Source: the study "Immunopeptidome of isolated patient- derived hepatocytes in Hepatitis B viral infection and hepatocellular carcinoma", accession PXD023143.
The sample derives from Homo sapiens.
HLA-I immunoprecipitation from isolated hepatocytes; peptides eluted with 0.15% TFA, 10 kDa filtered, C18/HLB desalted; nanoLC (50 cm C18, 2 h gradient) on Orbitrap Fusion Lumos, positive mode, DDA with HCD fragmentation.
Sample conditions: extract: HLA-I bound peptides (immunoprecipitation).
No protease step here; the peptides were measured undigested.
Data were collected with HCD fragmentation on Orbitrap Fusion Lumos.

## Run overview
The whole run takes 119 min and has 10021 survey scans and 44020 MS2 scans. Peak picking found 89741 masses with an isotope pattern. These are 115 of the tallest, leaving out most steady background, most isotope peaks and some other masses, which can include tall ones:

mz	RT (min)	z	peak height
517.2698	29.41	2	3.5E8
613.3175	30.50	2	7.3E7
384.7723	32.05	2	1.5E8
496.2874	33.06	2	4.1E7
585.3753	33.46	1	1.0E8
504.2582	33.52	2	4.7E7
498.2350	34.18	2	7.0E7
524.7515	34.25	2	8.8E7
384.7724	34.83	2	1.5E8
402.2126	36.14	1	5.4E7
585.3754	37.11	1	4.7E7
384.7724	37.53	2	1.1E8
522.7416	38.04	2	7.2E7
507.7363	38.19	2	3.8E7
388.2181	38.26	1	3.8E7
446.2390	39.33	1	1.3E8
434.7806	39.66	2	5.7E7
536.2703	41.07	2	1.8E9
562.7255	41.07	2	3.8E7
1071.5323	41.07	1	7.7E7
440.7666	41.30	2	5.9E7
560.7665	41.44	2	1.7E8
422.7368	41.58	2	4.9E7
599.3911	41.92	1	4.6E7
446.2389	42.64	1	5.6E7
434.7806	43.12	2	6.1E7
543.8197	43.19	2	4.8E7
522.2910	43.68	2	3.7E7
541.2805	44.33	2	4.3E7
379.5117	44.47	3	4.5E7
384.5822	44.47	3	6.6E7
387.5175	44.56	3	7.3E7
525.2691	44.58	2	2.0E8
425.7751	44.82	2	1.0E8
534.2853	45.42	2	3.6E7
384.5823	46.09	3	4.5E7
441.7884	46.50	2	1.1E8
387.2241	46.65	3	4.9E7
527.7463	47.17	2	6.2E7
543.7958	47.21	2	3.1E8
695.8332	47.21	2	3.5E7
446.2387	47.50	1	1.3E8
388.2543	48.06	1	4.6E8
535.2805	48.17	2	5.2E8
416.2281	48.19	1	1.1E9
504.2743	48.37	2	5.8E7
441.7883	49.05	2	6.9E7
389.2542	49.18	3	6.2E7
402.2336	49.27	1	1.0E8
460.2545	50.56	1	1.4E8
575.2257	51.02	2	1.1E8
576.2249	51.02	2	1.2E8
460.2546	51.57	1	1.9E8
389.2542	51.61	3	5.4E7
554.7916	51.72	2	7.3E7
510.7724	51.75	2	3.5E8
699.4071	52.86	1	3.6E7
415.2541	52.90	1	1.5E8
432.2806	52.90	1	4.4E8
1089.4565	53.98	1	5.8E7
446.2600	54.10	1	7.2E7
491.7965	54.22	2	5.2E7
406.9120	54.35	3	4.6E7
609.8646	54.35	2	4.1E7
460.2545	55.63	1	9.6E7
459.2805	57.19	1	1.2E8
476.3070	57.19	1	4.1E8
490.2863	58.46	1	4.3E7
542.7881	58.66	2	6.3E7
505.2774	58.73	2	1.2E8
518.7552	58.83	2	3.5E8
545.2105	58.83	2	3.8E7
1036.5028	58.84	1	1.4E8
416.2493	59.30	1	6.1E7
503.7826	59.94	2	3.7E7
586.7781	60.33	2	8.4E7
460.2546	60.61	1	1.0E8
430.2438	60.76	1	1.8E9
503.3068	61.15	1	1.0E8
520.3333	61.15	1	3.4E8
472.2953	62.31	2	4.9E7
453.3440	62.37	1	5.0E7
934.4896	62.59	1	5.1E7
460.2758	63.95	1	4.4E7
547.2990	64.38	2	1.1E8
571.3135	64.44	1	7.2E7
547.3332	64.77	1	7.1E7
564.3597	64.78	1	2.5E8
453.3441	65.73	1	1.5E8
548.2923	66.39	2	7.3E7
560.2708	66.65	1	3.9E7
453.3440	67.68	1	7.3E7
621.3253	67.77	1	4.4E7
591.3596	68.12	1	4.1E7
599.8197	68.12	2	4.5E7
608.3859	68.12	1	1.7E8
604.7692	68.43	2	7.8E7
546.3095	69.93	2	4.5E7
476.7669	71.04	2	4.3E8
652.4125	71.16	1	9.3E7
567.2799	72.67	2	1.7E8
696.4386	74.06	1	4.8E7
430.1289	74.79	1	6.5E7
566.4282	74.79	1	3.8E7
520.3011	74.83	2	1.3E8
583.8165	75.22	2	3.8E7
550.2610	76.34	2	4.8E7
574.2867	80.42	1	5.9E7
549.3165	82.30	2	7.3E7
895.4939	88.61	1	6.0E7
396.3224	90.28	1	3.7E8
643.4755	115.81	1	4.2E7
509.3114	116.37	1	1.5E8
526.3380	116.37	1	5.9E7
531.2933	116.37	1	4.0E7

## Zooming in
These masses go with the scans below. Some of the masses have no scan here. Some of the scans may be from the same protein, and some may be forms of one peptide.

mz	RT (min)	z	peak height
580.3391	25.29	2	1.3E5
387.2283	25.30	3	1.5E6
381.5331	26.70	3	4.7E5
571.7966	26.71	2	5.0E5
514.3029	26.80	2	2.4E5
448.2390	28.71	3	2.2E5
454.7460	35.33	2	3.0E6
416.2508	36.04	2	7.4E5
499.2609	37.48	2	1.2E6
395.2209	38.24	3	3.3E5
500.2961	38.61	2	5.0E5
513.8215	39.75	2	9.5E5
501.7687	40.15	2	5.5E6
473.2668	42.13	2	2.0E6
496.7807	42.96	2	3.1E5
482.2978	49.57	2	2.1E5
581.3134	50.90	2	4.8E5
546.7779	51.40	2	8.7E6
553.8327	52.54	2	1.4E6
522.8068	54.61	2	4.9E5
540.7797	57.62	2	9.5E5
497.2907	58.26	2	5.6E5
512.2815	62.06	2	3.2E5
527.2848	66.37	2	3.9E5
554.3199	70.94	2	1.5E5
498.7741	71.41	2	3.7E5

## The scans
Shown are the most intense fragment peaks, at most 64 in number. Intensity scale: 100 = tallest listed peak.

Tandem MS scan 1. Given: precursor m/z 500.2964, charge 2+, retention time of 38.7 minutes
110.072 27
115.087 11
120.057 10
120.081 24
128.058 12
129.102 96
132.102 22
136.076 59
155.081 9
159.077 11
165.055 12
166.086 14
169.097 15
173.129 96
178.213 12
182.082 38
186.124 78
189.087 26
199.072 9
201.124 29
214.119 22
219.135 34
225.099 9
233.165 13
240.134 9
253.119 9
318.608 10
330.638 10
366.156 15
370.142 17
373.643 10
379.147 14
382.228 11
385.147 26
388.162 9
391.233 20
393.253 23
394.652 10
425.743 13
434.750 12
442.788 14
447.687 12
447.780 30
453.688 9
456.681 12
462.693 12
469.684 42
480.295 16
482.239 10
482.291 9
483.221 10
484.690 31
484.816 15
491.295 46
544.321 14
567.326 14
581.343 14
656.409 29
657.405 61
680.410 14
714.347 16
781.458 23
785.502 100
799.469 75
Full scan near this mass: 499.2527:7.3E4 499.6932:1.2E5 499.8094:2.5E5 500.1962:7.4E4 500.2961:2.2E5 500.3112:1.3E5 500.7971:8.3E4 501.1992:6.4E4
Marked peaks: y1 132.10, y2 219.14, y7 799.47, b2 201.12, b5 567.33, b6 680.41, b7 781.46, b7²⁺ 391.23, b8²⁺ 434.75, b7-H2O²⁺ 382.23, b8-H2O²⁺ 425.74, a2 173.13, precursor-H2O²⁺ 491.30, internal KTHL 480.30, imm. H 110.07
Rank 1: TVKTHLTSL
How sure: near certain, 98%

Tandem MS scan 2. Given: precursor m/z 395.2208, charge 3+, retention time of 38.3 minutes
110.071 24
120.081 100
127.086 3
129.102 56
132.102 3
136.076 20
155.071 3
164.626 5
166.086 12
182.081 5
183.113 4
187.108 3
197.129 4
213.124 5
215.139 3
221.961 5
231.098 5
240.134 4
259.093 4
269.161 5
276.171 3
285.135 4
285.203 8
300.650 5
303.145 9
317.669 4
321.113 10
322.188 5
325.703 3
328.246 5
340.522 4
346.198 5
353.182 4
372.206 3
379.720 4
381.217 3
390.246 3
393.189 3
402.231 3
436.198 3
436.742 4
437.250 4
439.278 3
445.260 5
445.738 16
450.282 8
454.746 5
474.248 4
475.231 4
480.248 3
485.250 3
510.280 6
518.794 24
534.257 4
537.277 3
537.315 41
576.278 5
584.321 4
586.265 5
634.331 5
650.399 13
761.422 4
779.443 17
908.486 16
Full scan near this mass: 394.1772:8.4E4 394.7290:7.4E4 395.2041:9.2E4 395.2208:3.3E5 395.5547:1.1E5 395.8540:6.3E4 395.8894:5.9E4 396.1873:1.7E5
Marked peaks: y1 166.09, y2 322.19, y3 450.28, y4 537.32, y4²⁺ 269.16, y5 650.40, y5²⁺ 325.70, y6 779.44, y7 908.49, y7²⁺ 454.75, y8²⁺ 518.79, y8³⁺ 346.20, b2 276.17, b4 534.26, y6-H2O²⁺ 381.22, y7-H2O²⁺ 445.74, y8-NH3²⁺ 510.28, internal EE-CO 231.10, internal EE 259.09, internal KR 285.20, imm. F 120.08
Rank 1: FKEEISKRF
How sure: near certain, 99%

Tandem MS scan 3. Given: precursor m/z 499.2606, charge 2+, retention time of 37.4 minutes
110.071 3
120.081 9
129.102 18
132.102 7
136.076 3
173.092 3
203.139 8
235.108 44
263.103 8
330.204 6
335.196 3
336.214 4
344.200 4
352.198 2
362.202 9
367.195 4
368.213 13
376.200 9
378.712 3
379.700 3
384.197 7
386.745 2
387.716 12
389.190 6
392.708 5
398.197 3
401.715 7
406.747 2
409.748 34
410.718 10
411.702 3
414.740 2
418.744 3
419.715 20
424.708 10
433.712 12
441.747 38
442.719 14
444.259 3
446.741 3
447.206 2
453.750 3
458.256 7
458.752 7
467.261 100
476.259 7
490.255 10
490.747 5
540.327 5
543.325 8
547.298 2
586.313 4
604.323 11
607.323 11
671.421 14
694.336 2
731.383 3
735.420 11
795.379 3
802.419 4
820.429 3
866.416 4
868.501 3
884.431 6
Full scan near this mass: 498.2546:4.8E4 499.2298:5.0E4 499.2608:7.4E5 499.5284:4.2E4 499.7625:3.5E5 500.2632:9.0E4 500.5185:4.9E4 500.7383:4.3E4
Marked peaks: y1 132.10, y2 203.14, y5 607.32, y6 735.42, y6²⁺ 368.21, y7²⁺ 441.75, b2 263.10, b4 547.30, b5 694.34, b6 795.38, b6²⁺ 398.20, b7 866.42, b7²⁺ 433.71, y5-CH4SO 543.33, y6-CH4SO 671.42, y6-CH4SO²⁺ 336.21, y7-CH4SO²⁺ 409.75, b6-CH4SO 731.38, b6-H2O²⁺ 389.19, b7-CH4SO 802.42, b7-H2O²⁺ 424.71, a2 235.11, precursor-CH4SO²⁺ 467.26, precursor-H2O²⁺ 490.26, precursor-NH3²⁺ 490.75, imm. F 120.08
Rank 1: DFKRM[Oxidation]TAL
How sure: near certain, 99%

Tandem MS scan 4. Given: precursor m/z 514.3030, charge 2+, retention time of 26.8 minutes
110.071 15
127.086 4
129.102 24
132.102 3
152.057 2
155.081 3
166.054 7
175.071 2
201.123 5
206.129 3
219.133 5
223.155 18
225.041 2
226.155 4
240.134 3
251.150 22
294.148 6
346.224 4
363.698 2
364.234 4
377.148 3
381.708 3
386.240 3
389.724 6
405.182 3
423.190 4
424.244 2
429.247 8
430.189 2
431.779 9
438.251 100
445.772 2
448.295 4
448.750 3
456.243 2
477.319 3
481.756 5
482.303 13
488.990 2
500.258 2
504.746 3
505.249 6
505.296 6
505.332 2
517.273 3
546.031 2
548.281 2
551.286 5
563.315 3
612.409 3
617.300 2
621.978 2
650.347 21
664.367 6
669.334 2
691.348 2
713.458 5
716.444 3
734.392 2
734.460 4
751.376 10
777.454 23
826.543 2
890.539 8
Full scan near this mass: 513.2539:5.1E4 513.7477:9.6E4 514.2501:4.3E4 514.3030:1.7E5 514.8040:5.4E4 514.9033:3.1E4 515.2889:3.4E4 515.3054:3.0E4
Marked peaks: y1 166.05, y2 294.15, y3 423.19, y4 551.29, y5 664.37, y6 777.45, y7 890.54, y7²⁺ 445.77, b2 251.15, b3 364.23, b4 477.32, b6 734.46, b7²⁺ 431.78, y3-H2O 405.18, y6-CH4SO 713.46, y7-CH4SO 826.54, b3-H2O 346.22, b6-H2O 716.44, a2 223.16, precursor-CH4SO²⁺ 482.30, precursor-H2O²⁺ 505.30, internal KEK 386.24, imm. H 110.07
Rank 1: HLLLKEKM[Oxidation]
How sure: near certain, 99%

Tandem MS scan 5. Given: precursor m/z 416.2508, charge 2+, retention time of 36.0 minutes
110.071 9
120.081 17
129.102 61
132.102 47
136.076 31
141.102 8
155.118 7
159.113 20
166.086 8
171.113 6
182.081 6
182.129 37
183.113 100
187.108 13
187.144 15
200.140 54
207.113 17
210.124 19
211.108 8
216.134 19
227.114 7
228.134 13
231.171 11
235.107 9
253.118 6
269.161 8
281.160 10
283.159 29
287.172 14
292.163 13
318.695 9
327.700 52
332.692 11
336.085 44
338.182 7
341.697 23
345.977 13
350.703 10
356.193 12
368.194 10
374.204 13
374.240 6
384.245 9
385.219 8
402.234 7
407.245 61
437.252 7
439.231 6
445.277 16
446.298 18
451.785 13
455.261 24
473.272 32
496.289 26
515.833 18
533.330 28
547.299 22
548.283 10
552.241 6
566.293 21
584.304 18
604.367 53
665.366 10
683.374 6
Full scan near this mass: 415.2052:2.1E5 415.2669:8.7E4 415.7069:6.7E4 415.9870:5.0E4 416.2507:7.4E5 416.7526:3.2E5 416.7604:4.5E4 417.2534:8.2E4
Marked peaks: y1 132.10, y2 231.17, y4 446.30, y5 533.33, y6 604.37, b2 228.13, b7²⁺ 350.70, b2-H2O 210.12, b2-NH3 211.11, b3-H2O 281.16, b4-H2O 368.19, b5-H2O 496.29, b6-NH3 584.30, b6-H2O²⁺ 292.16, b7-NH3 683.37, b7-H2O²⁺ 341.70, a2 200.14, precursor-H2O²⁺ 407.25, internal ASK-H2O 269.16, internal ASK 287.17, internal ASKS 374.20, internal SKSV 402.23
Rank 1: QVASKSVL
How sure: near certain, 98%

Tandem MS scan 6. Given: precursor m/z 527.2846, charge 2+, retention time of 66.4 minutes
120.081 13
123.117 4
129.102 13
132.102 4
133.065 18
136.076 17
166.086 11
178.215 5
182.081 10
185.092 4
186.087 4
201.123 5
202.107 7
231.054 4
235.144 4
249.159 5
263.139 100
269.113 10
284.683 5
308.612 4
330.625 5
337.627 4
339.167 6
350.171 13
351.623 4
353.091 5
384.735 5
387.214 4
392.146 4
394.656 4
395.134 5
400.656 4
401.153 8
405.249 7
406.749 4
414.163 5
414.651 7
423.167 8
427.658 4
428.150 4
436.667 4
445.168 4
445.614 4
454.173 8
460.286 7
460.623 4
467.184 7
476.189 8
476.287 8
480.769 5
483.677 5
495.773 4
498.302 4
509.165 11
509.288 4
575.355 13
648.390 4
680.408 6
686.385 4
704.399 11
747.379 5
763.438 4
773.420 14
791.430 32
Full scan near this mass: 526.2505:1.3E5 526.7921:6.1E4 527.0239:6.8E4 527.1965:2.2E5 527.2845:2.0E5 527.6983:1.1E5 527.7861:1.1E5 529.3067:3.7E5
Marked peaks: y1 166.09, y2 263.14, y3 350.17, b3 405.25, b4 476.29, b5 575.36, b6 704.40, b7 791.43, b6-H2O 686.39, b7-H2O 773.42, b7-H2O²⁺ 387.21, a7 763.44, internal SP 185.09, imm. F 120.08, imm. Y 136.08
Rank 1: KYLAVESPF
How sure: near certain, 99%

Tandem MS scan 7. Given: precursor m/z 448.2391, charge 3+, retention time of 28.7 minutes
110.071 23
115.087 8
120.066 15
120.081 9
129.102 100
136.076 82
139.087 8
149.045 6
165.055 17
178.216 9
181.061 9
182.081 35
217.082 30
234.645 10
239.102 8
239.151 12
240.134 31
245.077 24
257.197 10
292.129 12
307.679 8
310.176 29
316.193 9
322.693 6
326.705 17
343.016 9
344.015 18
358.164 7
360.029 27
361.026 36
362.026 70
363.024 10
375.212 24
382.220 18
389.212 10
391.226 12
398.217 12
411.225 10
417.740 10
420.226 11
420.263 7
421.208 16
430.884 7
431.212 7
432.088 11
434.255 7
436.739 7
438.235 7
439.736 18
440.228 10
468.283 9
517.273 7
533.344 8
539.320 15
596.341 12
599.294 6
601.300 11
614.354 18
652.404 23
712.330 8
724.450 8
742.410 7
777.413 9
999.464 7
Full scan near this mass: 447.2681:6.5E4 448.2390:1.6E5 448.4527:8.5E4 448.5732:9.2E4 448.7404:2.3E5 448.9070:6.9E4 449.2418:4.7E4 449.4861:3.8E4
Marked peaks: y1 182.08, y2 310.18, y3 438.24, y4 601.30, b2 257.20, b2²⁺ 129.10, b5 614.35, b5²⁺ 307.68, b6 742.41, b8²⁺ 517.27, y3-H2O 420.23, y3-NH3 421.21, y5-NH3 712.33, y9-NH3²⁺ 599.29, b4-NH3 468.28, b4-NH3²⁺ 234.65, b5-H2O 596.34, internal LDE 358.16, imm. Y 136.08
Rank 1: KKLDEQYQKY
How sure: near certain, 99%

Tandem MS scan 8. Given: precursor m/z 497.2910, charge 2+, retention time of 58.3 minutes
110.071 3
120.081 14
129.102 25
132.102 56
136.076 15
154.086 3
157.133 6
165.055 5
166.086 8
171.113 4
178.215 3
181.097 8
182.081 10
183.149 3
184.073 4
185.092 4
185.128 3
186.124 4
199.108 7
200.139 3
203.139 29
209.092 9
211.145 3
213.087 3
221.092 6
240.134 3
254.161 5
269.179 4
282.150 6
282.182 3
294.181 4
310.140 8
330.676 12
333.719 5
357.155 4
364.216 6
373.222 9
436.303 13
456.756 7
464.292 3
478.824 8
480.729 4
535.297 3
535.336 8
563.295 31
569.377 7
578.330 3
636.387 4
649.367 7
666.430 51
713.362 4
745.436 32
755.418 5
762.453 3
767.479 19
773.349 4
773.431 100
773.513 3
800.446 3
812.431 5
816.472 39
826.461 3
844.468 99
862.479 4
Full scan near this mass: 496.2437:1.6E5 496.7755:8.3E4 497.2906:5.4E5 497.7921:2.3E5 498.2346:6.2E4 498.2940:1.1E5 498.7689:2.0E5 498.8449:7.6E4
Marked peaks: y1 132.10, y2 203.14, y5 569.38, y6 666.43, y6²⁺ 333.72, y7 767.48, b8 862.48, y2-H2O 185.13, b2-H2O 209.09, b3-H2O 310.14, b5-H2O 563.30, b5-H2O²⁺ 282.15, b6-H2O²⁺ 330.68, b7-H2O 773.43, b8-H2O 844.47, a2 199.11, internal PL-CO 183.15, internal PL 211.15, internal PR 254.16, internal PLA 282.18, internal PRPLA 535.34
Rank 1: EPTPRPLAL
How sure: near certain, 99%

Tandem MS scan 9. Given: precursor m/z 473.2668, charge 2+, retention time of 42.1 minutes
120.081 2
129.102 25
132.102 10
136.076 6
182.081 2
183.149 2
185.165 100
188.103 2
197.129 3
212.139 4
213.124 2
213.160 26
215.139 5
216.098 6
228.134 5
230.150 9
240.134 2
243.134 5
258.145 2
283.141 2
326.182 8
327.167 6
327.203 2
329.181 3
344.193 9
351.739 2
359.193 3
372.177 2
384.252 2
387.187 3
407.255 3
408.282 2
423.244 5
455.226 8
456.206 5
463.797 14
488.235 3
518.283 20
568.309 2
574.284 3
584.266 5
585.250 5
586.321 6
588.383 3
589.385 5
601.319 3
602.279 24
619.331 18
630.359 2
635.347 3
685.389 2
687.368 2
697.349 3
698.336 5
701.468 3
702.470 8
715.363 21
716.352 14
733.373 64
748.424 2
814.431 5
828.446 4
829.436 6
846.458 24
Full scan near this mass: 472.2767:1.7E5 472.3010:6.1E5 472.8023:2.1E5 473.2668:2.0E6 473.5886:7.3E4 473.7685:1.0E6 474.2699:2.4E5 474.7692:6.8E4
Marked peaks: y1 132.10, y4 518.28, y5 619.33, y6 733.37, y7 846.46, b2 213.16, b3 327.20, b6 685.39, b7 814.43, y2-H2O 243.13, y3-H2O 372.18, y5-H2O 601.32, y6-H2O 715.36, y6-NH3 716.35, y7-H2O 828.45, y7-NH3 829.44, a2 185.17, internal NT-CO 188.10, internal TK-H2O 212.14, internal NT 216.10, internal LN 228.13, internal TK 230.15, internal KE-H2O 240.13, internal KE 258.15, internal NTK-H2O 326.18, internal LNT 329.18, internal NTK 344.19, internal TKE 359.19, internal KEE 387.19, internal TKEE 488.24
Rank 1: VLNTKEEL
How sure: near certain, 98%

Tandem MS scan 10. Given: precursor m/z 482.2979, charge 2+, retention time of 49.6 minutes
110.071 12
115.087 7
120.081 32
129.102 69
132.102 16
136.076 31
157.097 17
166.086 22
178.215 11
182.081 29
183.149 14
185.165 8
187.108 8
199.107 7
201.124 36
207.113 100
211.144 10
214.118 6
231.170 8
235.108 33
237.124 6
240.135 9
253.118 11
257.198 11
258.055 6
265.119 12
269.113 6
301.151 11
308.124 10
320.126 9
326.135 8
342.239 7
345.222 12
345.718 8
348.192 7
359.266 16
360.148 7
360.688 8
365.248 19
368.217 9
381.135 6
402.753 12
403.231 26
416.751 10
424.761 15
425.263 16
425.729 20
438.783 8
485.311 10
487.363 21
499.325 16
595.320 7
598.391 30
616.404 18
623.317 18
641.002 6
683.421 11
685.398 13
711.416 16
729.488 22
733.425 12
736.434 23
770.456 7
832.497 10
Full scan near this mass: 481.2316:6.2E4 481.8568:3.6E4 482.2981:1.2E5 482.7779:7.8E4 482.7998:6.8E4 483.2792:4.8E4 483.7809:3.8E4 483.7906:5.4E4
Marked peaks: y1 132.10, y2 231.17, y3 359.27, y4 487.36, y5 616.40, y6 729.49, y6²⁺ 365.25, y7²⁺ 438.78, b2 235.11, b3 348.19, b6 733.43, b7 832.50, b7²⁺ 416.75, y3-NH3 342.24, y5-H2O 598.39, a2 207.11, internal EKKV 485.31, internal LEKK 499.33, imm. F 120.08
Rank 1: SFLEKKVL
How sure: near certain, 99%

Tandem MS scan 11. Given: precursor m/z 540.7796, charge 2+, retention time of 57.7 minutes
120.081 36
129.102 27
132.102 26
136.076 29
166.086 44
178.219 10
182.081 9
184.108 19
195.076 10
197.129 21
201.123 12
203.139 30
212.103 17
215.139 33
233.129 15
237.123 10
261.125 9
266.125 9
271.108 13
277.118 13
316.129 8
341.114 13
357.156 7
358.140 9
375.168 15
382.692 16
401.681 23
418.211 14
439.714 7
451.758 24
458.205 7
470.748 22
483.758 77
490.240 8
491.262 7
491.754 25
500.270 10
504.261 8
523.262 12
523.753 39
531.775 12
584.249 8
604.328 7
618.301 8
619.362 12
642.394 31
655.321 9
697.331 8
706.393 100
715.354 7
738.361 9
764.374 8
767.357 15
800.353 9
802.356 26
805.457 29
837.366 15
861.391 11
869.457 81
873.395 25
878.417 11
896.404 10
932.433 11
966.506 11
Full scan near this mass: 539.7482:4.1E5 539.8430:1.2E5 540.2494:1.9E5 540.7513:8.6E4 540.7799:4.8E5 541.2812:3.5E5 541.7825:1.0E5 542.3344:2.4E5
Marked peaks: y1 132.10, y2 203.14, y5 619.36, y6 706.39, y7 869.46, y8 966.51, y8²⁺ 483.76, b2 212.10, b3 375.17, b5 618.30, b7 878.42, b7²⁺ 439.71, y6-CH4SO 642.39, y7-CH4SO 805.46, y8-CH4SO²⁺ 451.76, b2-NH3 195.08, b3-H2O 357.16, b3-NH3 358.14, b7-NH3 861.39, b8-NH3 932.43, a2 184.11, precursor-H2O²⁺ 531.78, internal PY-CO 233.13, internal PY 261.13, internal SRLM[Oxidation] 504.26, internal PYSRLM[Oxidation] 764.37, imm. Y 136.08
Rank 1: NPYSRLM[Oxidation]AL
How sure: near certain, 99%

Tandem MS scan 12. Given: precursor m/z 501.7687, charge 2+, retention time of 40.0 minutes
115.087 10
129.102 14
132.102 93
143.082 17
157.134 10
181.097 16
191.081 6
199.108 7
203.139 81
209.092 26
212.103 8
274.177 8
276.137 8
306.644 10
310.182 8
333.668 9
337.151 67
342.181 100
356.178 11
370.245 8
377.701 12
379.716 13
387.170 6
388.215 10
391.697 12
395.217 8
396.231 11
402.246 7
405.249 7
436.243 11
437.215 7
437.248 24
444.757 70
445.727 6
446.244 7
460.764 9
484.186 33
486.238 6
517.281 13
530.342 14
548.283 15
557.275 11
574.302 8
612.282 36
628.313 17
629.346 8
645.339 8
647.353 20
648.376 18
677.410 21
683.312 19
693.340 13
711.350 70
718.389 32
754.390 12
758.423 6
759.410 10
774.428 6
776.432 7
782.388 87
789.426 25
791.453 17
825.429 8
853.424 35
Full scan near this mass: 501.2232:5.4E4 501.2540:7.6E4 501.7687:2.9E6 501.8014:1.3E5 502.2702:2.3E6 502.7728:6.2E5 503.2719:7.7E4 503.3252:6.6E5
Marked peaks: y1 132.10, y2 203.14, y3 274.18, y6 648.38, y7 776.43, y8²⁺ 437.25, y7-NH3 759.41, y8-CH4SO²⁺ 405.25, b2-H2O 209.09, b3-H2O 337.15, b4-H2O 484.19, b5-H2O 612.28, b5-H2O²⁺ 306.64, b6-H2O 711.35, b6-H2O²⁺ 356.18, b7-H2O 782.39, b7-H2O²⁺ 391.70, b8-H2O 853.42, a2 199.11, internal AA-CO 115.09, internal AA 143.08, internal M[Oxidation]K 276.14, internal KVAA 370.25, internal M[Oxidation]KVA 446.24
Rank 1: EPQM[Oxidation]KVAAL
How sure: near certain, 99%

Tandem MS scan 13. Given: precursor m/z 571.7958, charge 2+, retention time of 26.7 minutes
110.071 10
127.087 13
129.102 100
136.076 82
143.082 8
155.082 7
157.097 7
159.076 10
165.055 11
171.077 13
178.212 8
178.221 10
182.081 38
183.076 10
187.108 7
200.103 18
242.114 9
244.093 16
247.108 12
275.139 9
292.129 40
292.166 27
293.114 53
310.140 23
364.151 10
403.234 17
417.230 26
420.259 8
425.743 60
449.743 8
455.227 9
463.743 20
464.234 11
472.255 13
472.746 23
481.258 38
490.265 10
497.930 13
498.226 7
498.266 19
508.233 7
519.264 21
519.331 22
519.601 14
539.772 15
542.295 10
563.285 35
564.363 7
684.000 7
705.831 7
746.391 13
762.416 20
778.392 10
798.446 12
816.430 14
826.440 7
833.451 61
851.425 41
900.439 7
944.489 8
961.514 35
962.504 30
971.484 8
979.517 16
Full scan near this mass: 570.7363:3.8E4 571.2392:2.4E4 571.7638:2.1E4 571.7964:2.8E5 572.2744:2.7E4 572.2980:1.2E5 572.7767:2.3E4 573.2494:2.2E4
Marked peaks: y1 182.08, y2 310.14, y7 851.43, y8 979.52, y8²⁺ 490.27, b2 292.17, b3 420.26, b4 519.33, b6 762.42, b7 833.45, b7²⁺ 417.23, b8 961.51, b8²⁺ 481.26, y2-H2O 292.13, y2-NH3 293.11, y3-NH3 364.15, b2-NH3 275.14, b3-NH3 403.23, b7-NH3 816.43, b8-NH3 944.49, b8-H2O²⁺ 472.26, b8-NH3²⁺ 472.75, precursor-NH3²⁺ 563.29, internal AQ 200.10, internal NE 244.09, imm. Y 136.08
Rank 1: YKKVNEAQY
How sure: near certain, 99%

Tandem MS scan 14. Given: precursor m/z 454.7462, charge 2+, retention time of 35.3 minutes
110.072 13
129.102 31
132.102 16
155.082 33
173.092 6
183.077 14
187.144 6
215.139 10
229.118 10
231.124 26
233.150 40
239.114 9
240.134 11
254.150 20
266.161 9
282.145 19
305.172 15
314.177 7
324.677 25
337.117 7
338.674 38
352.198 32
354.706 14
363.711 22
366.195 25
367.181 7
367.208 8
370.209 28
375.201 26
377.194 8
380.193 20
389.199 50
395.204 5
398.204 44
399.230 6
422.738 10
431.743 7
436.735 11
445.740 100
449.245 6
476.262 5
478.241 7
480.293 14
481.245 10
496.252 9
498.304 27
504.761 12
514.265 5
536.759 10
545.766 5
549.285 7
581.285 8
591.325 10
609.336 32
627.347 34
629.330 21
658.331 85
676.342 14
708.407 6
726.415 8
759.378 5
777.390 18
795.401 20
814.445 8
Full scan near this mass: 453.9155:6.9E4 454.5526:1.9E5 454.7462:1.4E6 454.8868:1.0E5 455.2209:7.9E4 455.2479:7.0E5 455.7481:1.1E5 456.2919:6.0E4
Marked peaks: y1 132.10, y2 233.15, y3 370.21, y4 498.30, y5 627.35, y5²⁺ 314.18, y6 726.42, y6²⁺ 363.71, y7²⁺ 399.23, b2 183.08, b3 282.15, b6 676.34, b6²⁺ 338.67, b7 777.39, b7²⁺ 389.20, y2-H2O 215.14, y3-H2O 352.20, y4-H2O 480.29, y5-H2O 609.34, y5-H2O²⁺ 305.17, y6-H2O 708.41, y6-H2O²⁺ 354.71, b6-H2O 658.33, b7-H2O 759.38, b7-H2O²⁺ 380.19, a2 155.08, a3 254.15, precursor-H2O²⁺ 445.74, internal VE 229.12, internal HT 239.11, internal KH 266.16, internal KHT 367.21, internal EKH-H2O 377.19, internal EKH 395.20, internal EKHT 496.25, imm. H 110.07
Rank 1: [Gln->pyro-Glu]-QAVEKHTL
How sure: near certain, 99%

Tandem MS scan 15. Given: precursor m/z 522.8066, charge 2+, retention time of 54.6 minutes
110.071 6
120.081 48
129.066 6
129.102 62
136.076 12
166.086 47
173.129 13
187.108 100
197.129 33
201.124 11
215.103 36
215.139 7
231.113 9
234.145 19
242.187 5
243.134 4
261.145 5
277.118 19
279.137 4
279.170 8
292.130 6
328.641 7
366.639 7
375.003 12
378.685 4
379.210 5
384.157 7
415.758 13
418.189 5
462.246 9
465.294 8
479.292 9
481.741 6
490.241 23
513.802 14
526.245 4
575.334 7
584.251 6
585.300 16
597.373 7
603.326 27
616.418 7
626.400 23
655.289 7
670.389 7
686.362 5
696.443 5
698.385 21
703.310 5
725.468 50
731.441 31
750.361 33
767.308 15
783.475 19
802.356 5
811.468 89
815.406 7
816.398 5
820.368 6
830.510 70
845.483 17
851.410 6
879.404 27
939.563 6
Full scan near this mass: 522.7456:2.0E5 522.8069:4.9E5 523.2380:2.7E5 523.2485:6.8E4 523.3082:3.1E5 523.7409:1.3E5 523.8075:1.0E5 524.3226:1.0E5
Marked peaks: y2 234.15, y5 616.42, y6 731.44, y7 830.51, y7²⁺ 415.76, y8²⁺ 465.29, b2 215.10, b5 585.30, b6 698.39, b7 811.47, b8 939.56, a2 187.11, a6 670.39, a7 783.48, precursor-H2O²⁺ 513.80
Rank 1: DVVDRILKS
How sure: near certain, 99%

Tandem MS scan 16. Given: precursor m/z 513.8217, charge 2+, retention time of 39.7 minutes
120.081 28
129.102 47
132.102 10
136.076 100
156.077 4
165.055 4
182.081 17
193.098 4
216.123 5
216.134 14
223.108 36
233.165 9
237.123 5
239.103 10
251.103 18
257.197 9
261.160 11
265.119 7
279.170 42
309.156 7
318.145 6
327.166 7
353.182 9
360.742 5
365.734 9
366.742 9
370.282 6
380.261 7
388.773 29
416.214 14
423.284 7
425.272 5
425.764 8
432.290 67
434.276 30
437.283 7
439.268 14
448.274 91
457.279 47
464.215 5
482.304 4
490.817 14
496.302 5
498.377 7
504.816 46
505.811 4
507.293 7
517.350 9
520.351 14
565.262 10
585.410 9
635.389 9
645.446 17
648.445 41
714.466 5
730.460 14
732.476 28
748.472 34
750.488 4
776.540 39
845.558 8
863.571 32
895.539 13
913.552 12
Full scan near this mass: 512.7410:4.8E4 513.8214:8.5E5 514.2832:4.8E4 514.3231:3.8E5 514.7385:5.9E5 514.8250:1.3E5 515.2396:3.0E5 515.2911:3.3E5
Marked peaks: y1 132.10, y2 279.17, y4 520.35, y5 648.45, y6 776.54, y6²⁺ 388.77, y7 863.57, y7²⁺ 432.29, b2 251.10, b4 507.29, b5 635.39, b6 748.47, b7 895.54, b7²⁺ 448.27, y2-H2O 261.16, y6-NH3²⁺ 380.26, y7-H2O 845.56, y7-H2O²⁺ 423.28, b6-H2O 730.46, b6-H2O²⁺ 365.73, b7-H2O²⁺ 439.27, a2 223.11, precursor-H2O²⁺ 504.82, internal SK 216.13, internal KK 257.20, internal KKL 370.28, internal KKKL 498.38, internal KKLF 517.35, imm. F 120.08, imm. Y 136.08
Rank 1: YSKKKLFL
How sure: near certain, 99%

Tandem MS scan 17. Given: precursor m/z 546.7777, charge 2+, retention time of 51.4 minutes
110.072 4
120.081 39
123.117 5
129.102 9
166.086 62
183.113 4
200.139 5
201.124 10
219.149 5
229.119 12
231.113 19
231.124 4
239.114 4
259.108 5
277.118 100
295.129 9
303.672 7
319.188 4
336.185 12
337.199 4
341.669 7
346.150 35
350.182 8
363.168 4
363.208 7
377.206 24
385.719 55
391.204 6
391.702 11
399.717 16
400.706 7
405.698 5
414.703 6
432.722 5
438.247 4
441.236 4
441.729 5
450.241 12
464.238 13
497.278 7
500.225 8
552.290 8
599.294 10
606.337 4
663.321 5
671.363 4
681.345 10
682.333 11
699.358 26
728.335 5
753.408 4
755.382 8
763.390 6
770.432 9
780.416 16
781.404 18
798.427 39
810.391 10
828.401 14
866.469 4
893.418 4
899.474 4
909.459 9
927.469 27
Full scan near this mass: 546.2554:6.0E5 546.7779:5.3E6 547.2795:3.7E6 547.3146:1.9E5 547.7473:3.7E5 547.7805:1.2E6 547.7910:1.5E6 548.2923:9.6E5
Marked peaks: y1 166.09, y2 295.13, y7 893.42, b2 200.14, b3 337.20, b4 438.25, b5 552.29, b6 699.36, b6²⁺ 350.18, b7 798.43, b7²⁺ 399.72, b8 927.47, b8²⁺ 464.24, y2-H2O 277.12, b2-NH3 183.11, b3-H2O 319.19, b6-H2O 681.35, b6-NH3 682.33, b6-NH3²⁺ 341.67, b7-H2O 780.42, b7-NH3 781.40, b7-NH3²⁺ 391.20, b8-H2O 909.46, a6 671.36, a7 770.43, a8 899.47, internal VE-CO 201.12, internal VE 229.12, internal HT 239.11, internal TNF 363.17, internal HTNF 500.23, imm. H 110.07, imm. F 120.08
Rank 1: AKHTNFVEF
How sure: near certain, 99%

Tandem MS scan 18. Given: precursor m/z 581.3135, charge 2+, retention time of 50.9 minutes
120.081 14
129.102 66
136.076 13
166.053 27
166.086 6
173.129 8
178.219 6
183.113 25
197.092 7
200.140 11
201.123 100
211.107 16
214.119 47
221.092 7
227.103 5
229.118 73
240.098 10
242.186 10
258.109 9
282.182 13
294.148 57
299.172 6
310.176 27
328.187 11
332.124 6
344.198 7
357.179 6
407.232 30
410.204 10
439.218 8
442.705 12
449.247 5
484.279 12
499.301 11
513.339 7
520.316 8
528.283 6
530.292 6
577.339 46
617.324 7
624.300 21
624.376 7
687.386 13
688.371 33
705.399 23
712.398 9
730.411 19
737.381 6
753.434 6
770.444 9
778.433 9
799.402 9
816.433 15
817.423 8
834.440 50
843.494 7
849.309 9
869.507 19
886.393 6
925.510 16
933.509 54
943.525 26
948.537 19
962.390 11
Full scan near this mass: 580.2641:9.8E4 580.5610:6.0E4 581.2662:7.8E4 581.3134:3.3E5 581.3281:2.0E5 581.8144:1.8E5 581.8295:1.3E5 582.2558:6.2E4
Marked peaks: y1 166.05, y2 294.15, y3 407.23, y4 520.32, y5 577.34, y6 705.40, y7 834.44, y8 933.51, b2 229.12, b3 328.19, y5-CH4SO 513.34, y6-NH3 688.37, y7-CH4SO 770.44, y7-H2O 816.43, y8-CH4SO 869.51, b2-H2O 211.11, b3-H2O 310.18, b4-H2O 439.22, b6-H2O 624.30, b7-H2O 737.38, a2 201.12, internal EQ-H2O 240.10, internal LK 242.19, internal EQ 258.11, internal QGL 299.17, internal VEQ 357.18
Rank 1: EVVEQGLLKM[Oxidation]
How sure: near certain, 99%

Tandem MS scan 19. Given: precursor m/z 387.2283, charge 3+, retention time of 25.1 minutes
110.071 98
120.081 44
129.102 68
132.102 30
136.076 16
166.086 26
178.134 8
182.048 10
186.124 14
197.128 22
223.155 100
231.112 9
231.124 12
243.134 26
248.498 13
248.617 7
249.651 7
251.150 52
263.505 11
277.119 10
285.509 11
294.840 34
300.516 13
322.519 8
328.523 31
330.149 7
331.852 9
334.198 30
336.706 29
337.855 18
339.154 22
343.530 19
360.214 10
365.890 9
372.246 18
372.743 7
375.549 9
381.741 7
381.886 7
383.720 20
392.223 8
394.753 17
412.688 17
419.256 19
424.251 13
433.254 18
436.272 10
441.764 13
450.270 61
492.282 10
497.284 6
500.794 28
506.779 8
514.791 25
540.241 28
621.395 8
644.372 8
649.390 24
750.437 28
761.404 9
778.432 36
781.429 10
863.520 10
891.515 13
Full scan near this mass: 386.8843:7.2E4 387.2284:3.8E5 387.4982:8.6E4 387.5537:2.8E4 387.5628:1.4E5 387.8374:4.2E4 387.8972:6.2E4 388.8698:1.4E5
Marked peaks: y1 132.10, y5 644.37, y6 781.43, b2 251.15, b5²⁺ 336.71, b7²⁺ 450.27, b8²⁺ 514.79, y2-H2O 243.13, y7-H2O 891.52, b4-H2O²⁺ 249.65, a2 223.16, imm. H 110.07
Rank 1: HIKHRVQEL
How sure: very likely, 95%

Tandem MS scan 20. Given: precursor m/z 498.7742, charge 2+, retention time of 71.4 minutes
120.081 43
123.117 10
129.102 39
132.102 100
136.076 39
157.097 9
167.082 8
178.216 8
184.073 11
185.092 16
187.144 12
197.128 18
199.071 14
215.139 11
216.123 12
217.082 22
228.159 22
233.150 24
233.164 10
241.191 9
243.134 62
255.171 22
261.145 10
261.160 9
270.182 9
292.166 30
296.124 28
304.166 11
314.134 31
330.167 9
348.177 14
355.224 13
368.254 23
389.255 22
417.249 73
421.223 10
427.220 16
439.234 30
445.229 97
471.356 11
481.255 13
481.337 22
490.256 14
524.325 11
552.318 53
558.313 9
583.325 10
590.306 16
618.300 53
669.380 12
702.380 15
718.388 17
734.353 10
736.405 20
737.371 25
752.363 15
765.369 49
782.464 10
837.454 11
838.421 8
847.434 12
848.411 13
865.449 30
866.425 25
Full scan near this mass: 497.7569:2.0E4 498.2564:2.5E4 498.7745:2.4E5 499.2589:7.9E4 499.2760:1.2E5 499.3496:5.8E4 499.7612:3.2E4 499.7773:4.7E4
Marked peaks: y1 132.10, y2 261.15, y3 348.18, y4 445.23, y5 558.31, b2 292.17, b3 439.23, b4 552.32, b6 736.41, b7 865.45, y2-H2O 243.13, y3-H2O 330.17, y4-H2O 427.22, b3-H2O 421.22, b6-H2O 718.39, b7-H2O 847.43, b7-NH3 848.41, a4 524.33, a7 837.45, precursor-NH3²⁺ 490.26, internal PS-CO 157.10, internal PS-H2O 167.08, internal PS 185.09, internal SE-H2O 199.07, internal SE 217.08, internal FL-CO 233.16, internal FL 261.16, internal PSE-H2O 296.12, internal PSE 314.13, internal KFL 389.26, imm. F 120.08, imm. Y 136.08
Rank 1: YKFLPSEL
How sure: near certain, 99%

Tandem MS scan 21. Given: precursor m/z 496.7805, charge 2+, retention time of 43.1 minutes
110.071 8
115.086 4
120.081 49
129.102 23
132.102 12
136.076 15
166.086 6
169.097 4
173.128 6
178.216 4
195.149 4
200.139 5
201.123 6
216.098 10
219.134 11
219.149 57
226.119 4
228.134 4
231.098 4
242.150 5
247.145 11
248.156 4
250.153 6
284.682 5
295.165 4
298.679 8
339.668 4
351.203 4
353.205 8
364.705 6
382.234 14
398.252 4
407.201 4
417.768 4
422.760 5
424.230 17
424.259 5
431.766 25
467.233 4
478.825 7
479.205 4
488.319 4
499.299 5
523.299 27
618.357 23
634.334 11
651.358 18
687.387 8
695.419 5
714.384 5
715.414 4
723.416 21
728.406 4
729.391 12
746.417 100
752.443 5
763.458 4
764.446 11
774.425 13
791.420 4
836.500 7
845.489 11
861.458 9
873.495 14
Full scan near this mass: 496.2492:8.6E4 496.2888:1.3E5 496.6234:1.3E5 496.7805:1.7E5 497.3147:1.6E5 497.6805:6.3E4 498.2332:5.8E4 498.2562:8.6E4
Marked peaks: y1 132.10, y2 219.13, y6 618.36, y7 746.42, y8 845.49, b2 247.15, b7 774.43, b8 861.46, y2-H2O 201.12, y5-H2O 499.30, y5-H2O²⁺ 250.15, y7-H2O 728.41, y7-NH3 729.39, y7-H2O²⁺ 364.71, a2 219.15, internal VQ-CO 200.14, internal VQ 228.13, imm. F 120.08
Rank 1: FVQTRAASI
How sure: near certain, 99%

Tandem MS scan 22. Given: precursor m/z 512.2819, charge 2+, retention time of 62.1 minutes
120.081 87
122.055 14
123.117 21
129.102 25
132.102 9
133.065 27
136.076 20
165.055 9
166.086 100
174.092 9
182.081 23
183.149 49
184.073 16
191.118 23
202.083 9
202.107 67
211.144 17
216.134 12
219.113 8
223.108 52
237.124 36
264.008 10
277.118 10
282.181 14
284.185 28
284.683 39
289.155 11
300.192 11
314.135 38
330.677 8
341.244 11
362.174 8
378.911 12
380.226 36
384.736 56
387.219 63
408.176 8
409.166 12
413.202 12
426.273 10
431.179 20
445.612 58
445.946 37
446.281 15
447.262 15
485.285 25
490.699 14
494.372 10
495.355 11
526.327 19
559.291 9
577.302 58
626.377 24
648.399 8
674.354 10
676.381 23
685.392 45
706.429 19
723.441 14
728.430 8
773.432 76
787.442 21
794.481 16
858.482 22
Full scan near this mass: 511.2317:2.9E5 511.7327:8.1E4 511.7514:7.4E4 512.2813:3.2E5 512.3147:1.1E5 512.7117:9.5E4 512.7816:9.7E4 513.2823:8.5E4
Marked peaks: y1 166.09, y2 237.12, y4 447.26, b2 216.13, b5 577.30, b5²⁺ 289.16, b6 674.35, b7 787.44, b8 858.48, y2-H2O 219.11, b5-H2O 559.29, b7-CH4SO 723.44, b8-CH4SO 794.48, internal PIA 282.18, internal ITM[Oxidation] 362.17, imm. F 120.08
Rank 1: SKITM[Oxidation]PIAF
How sure: near certain, 99%

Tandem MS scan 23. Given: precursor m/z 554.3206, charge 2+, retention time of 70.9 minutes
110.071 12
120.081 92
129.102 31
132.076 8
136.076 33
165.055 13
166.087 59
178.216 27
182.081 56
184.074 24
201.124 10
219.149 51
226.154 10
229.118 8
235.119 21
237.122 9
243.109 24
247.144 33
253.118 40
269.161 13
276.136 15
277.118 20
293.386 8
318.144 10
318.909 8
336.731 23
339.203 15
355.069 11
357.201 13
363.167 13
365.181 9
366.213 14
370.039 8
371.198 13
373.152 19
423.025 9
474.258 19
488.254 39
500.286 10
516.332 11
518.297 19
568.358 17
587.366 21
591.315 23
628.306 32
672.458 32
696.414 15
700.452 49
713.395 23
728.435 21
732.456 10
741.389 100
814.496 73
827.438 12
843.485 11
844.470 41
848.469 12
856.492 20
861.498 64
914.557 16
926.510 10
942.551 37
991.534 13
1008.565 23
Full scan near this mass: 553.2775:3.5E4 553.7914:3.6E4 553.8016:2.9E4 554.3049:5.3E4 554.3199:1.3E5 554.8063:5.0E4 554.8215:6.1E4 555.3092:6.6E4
Marked peaks: y1 166.09, y7 861.50, y8 1008.57, b2 247.14, b4 516.33, b5 587.37, b6 700.45, b7 814.50, b8 942.55, y2-H2O 276.14, y2-NH3 277.12, y7-NH3 844.47, y8-NH3 991.53, a2 219.15, a6 672.46, a8 914.56, imm. F 120.08
Rank 1: VFLRAINQF
How sure: near certain, 99%

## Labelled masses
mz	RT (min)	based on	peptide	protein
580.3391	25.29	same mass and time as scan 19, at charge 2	HIKHRVQEL	TLN1
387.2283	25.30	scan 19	HIKHRVQEL	TLN1
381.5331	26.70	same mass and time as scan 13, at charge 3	YKKVNEAQY	PDE2A
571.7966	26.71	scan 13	YKKVNEAQY	PDE2A
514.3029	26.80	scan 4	HLLLKEKM[Oxidation]	ADA2
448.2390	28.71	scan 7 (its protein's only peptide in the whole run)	KKLDEQYQKY	VBP1 (rests on one peptide)
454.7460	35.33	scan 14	[Gln->pyro-Glu]-QAVEKHTL	PDE2A
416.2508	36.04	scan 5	QVASKSVL	PDE2A
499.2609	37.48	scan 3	DFKRM[Oxidation]TAL	CPT1A
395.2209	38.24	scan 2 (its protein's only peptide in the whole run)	FKEEISKRF	UBQLN1 (rests on one peptide)
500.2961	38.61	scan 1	TVKTHLTSL	TSN
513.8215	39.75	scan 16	YSKKKLFL	CETP
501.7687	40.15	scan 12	EPQM[Oxidation]KVAAL	SECTM1
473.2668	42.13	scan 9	VLNTKEEL	ADA2
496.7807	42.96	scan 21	FVQTRAASI	CETP
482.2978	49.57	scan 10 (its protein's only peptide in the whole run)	SFLEKKVL	ANGPT2 (rests on one peptide)
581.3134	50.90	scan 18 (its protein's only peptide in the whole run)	EVVEQGLLKM[Oxidation]	MYBBP1A (rests on one peptide)
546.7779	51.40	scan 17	AKHTNFVEF	AP2S1
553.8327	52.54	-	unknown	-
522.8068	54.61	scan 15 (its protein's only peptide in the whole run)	DVVDRILKS	NARS1 (rests on one peptide)
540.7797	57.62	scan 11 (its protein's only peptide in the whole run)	NPYSRLM[Oxidation]AL	UBA5 (rests on one peptide)
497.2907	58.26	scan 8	EPTPRPLAL	SECTM1
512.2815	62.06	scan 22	SKITM[Oxidation]PIAF	OSBPL2
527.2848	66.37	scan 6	KYLAVESPF	CPT1A
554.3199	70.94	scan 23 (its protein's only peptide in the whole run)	VFLRAINQF	DOCK5 (rests on one peptide)
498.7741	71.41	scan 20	YKFLPSEL	TLN1

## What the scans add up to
- Scans 3 and 6: 2 peptides of Carnitine O-palmitoyltransferase 1, liver isoform (CPT1A, P50416). These scans cover residues 198-205 and 665-673 of its 773 residues.
- Scans 4 and 9: 2 peptides of Adenosine deaminase 2 (ADA2, Q9NZK5). These scans cover residues 36-43 and 51-58 of its 511 residues.
- Scans 5, 13 and 14: 3 peptides of cGMP-dependent 3',5'-cyclic phosphodiesterase (PDE2A, O00408). These scans cover residues 178-185, 554-562 and 708-715 of its 941 residues.
- Scans 8 and 12: 2 peptides of Secreted and transmembrane protein 1 (SECTM1, Q8WVN6). These scans cover residues 186-194 and 215-223 of its 248 residues.
- Scans 16 and 21: 2 peptides of Cholesteryl ester transfer protein (CETP, P11597). These scans cover residues 214-222 and 392-399 of its 493 residues.
- Scans 19 and 20: 2 peptides of Talin-1 (TLN1, Q9Y490). These scans cover residues 1915-1923 and 2530-2537 of its 2541 residues.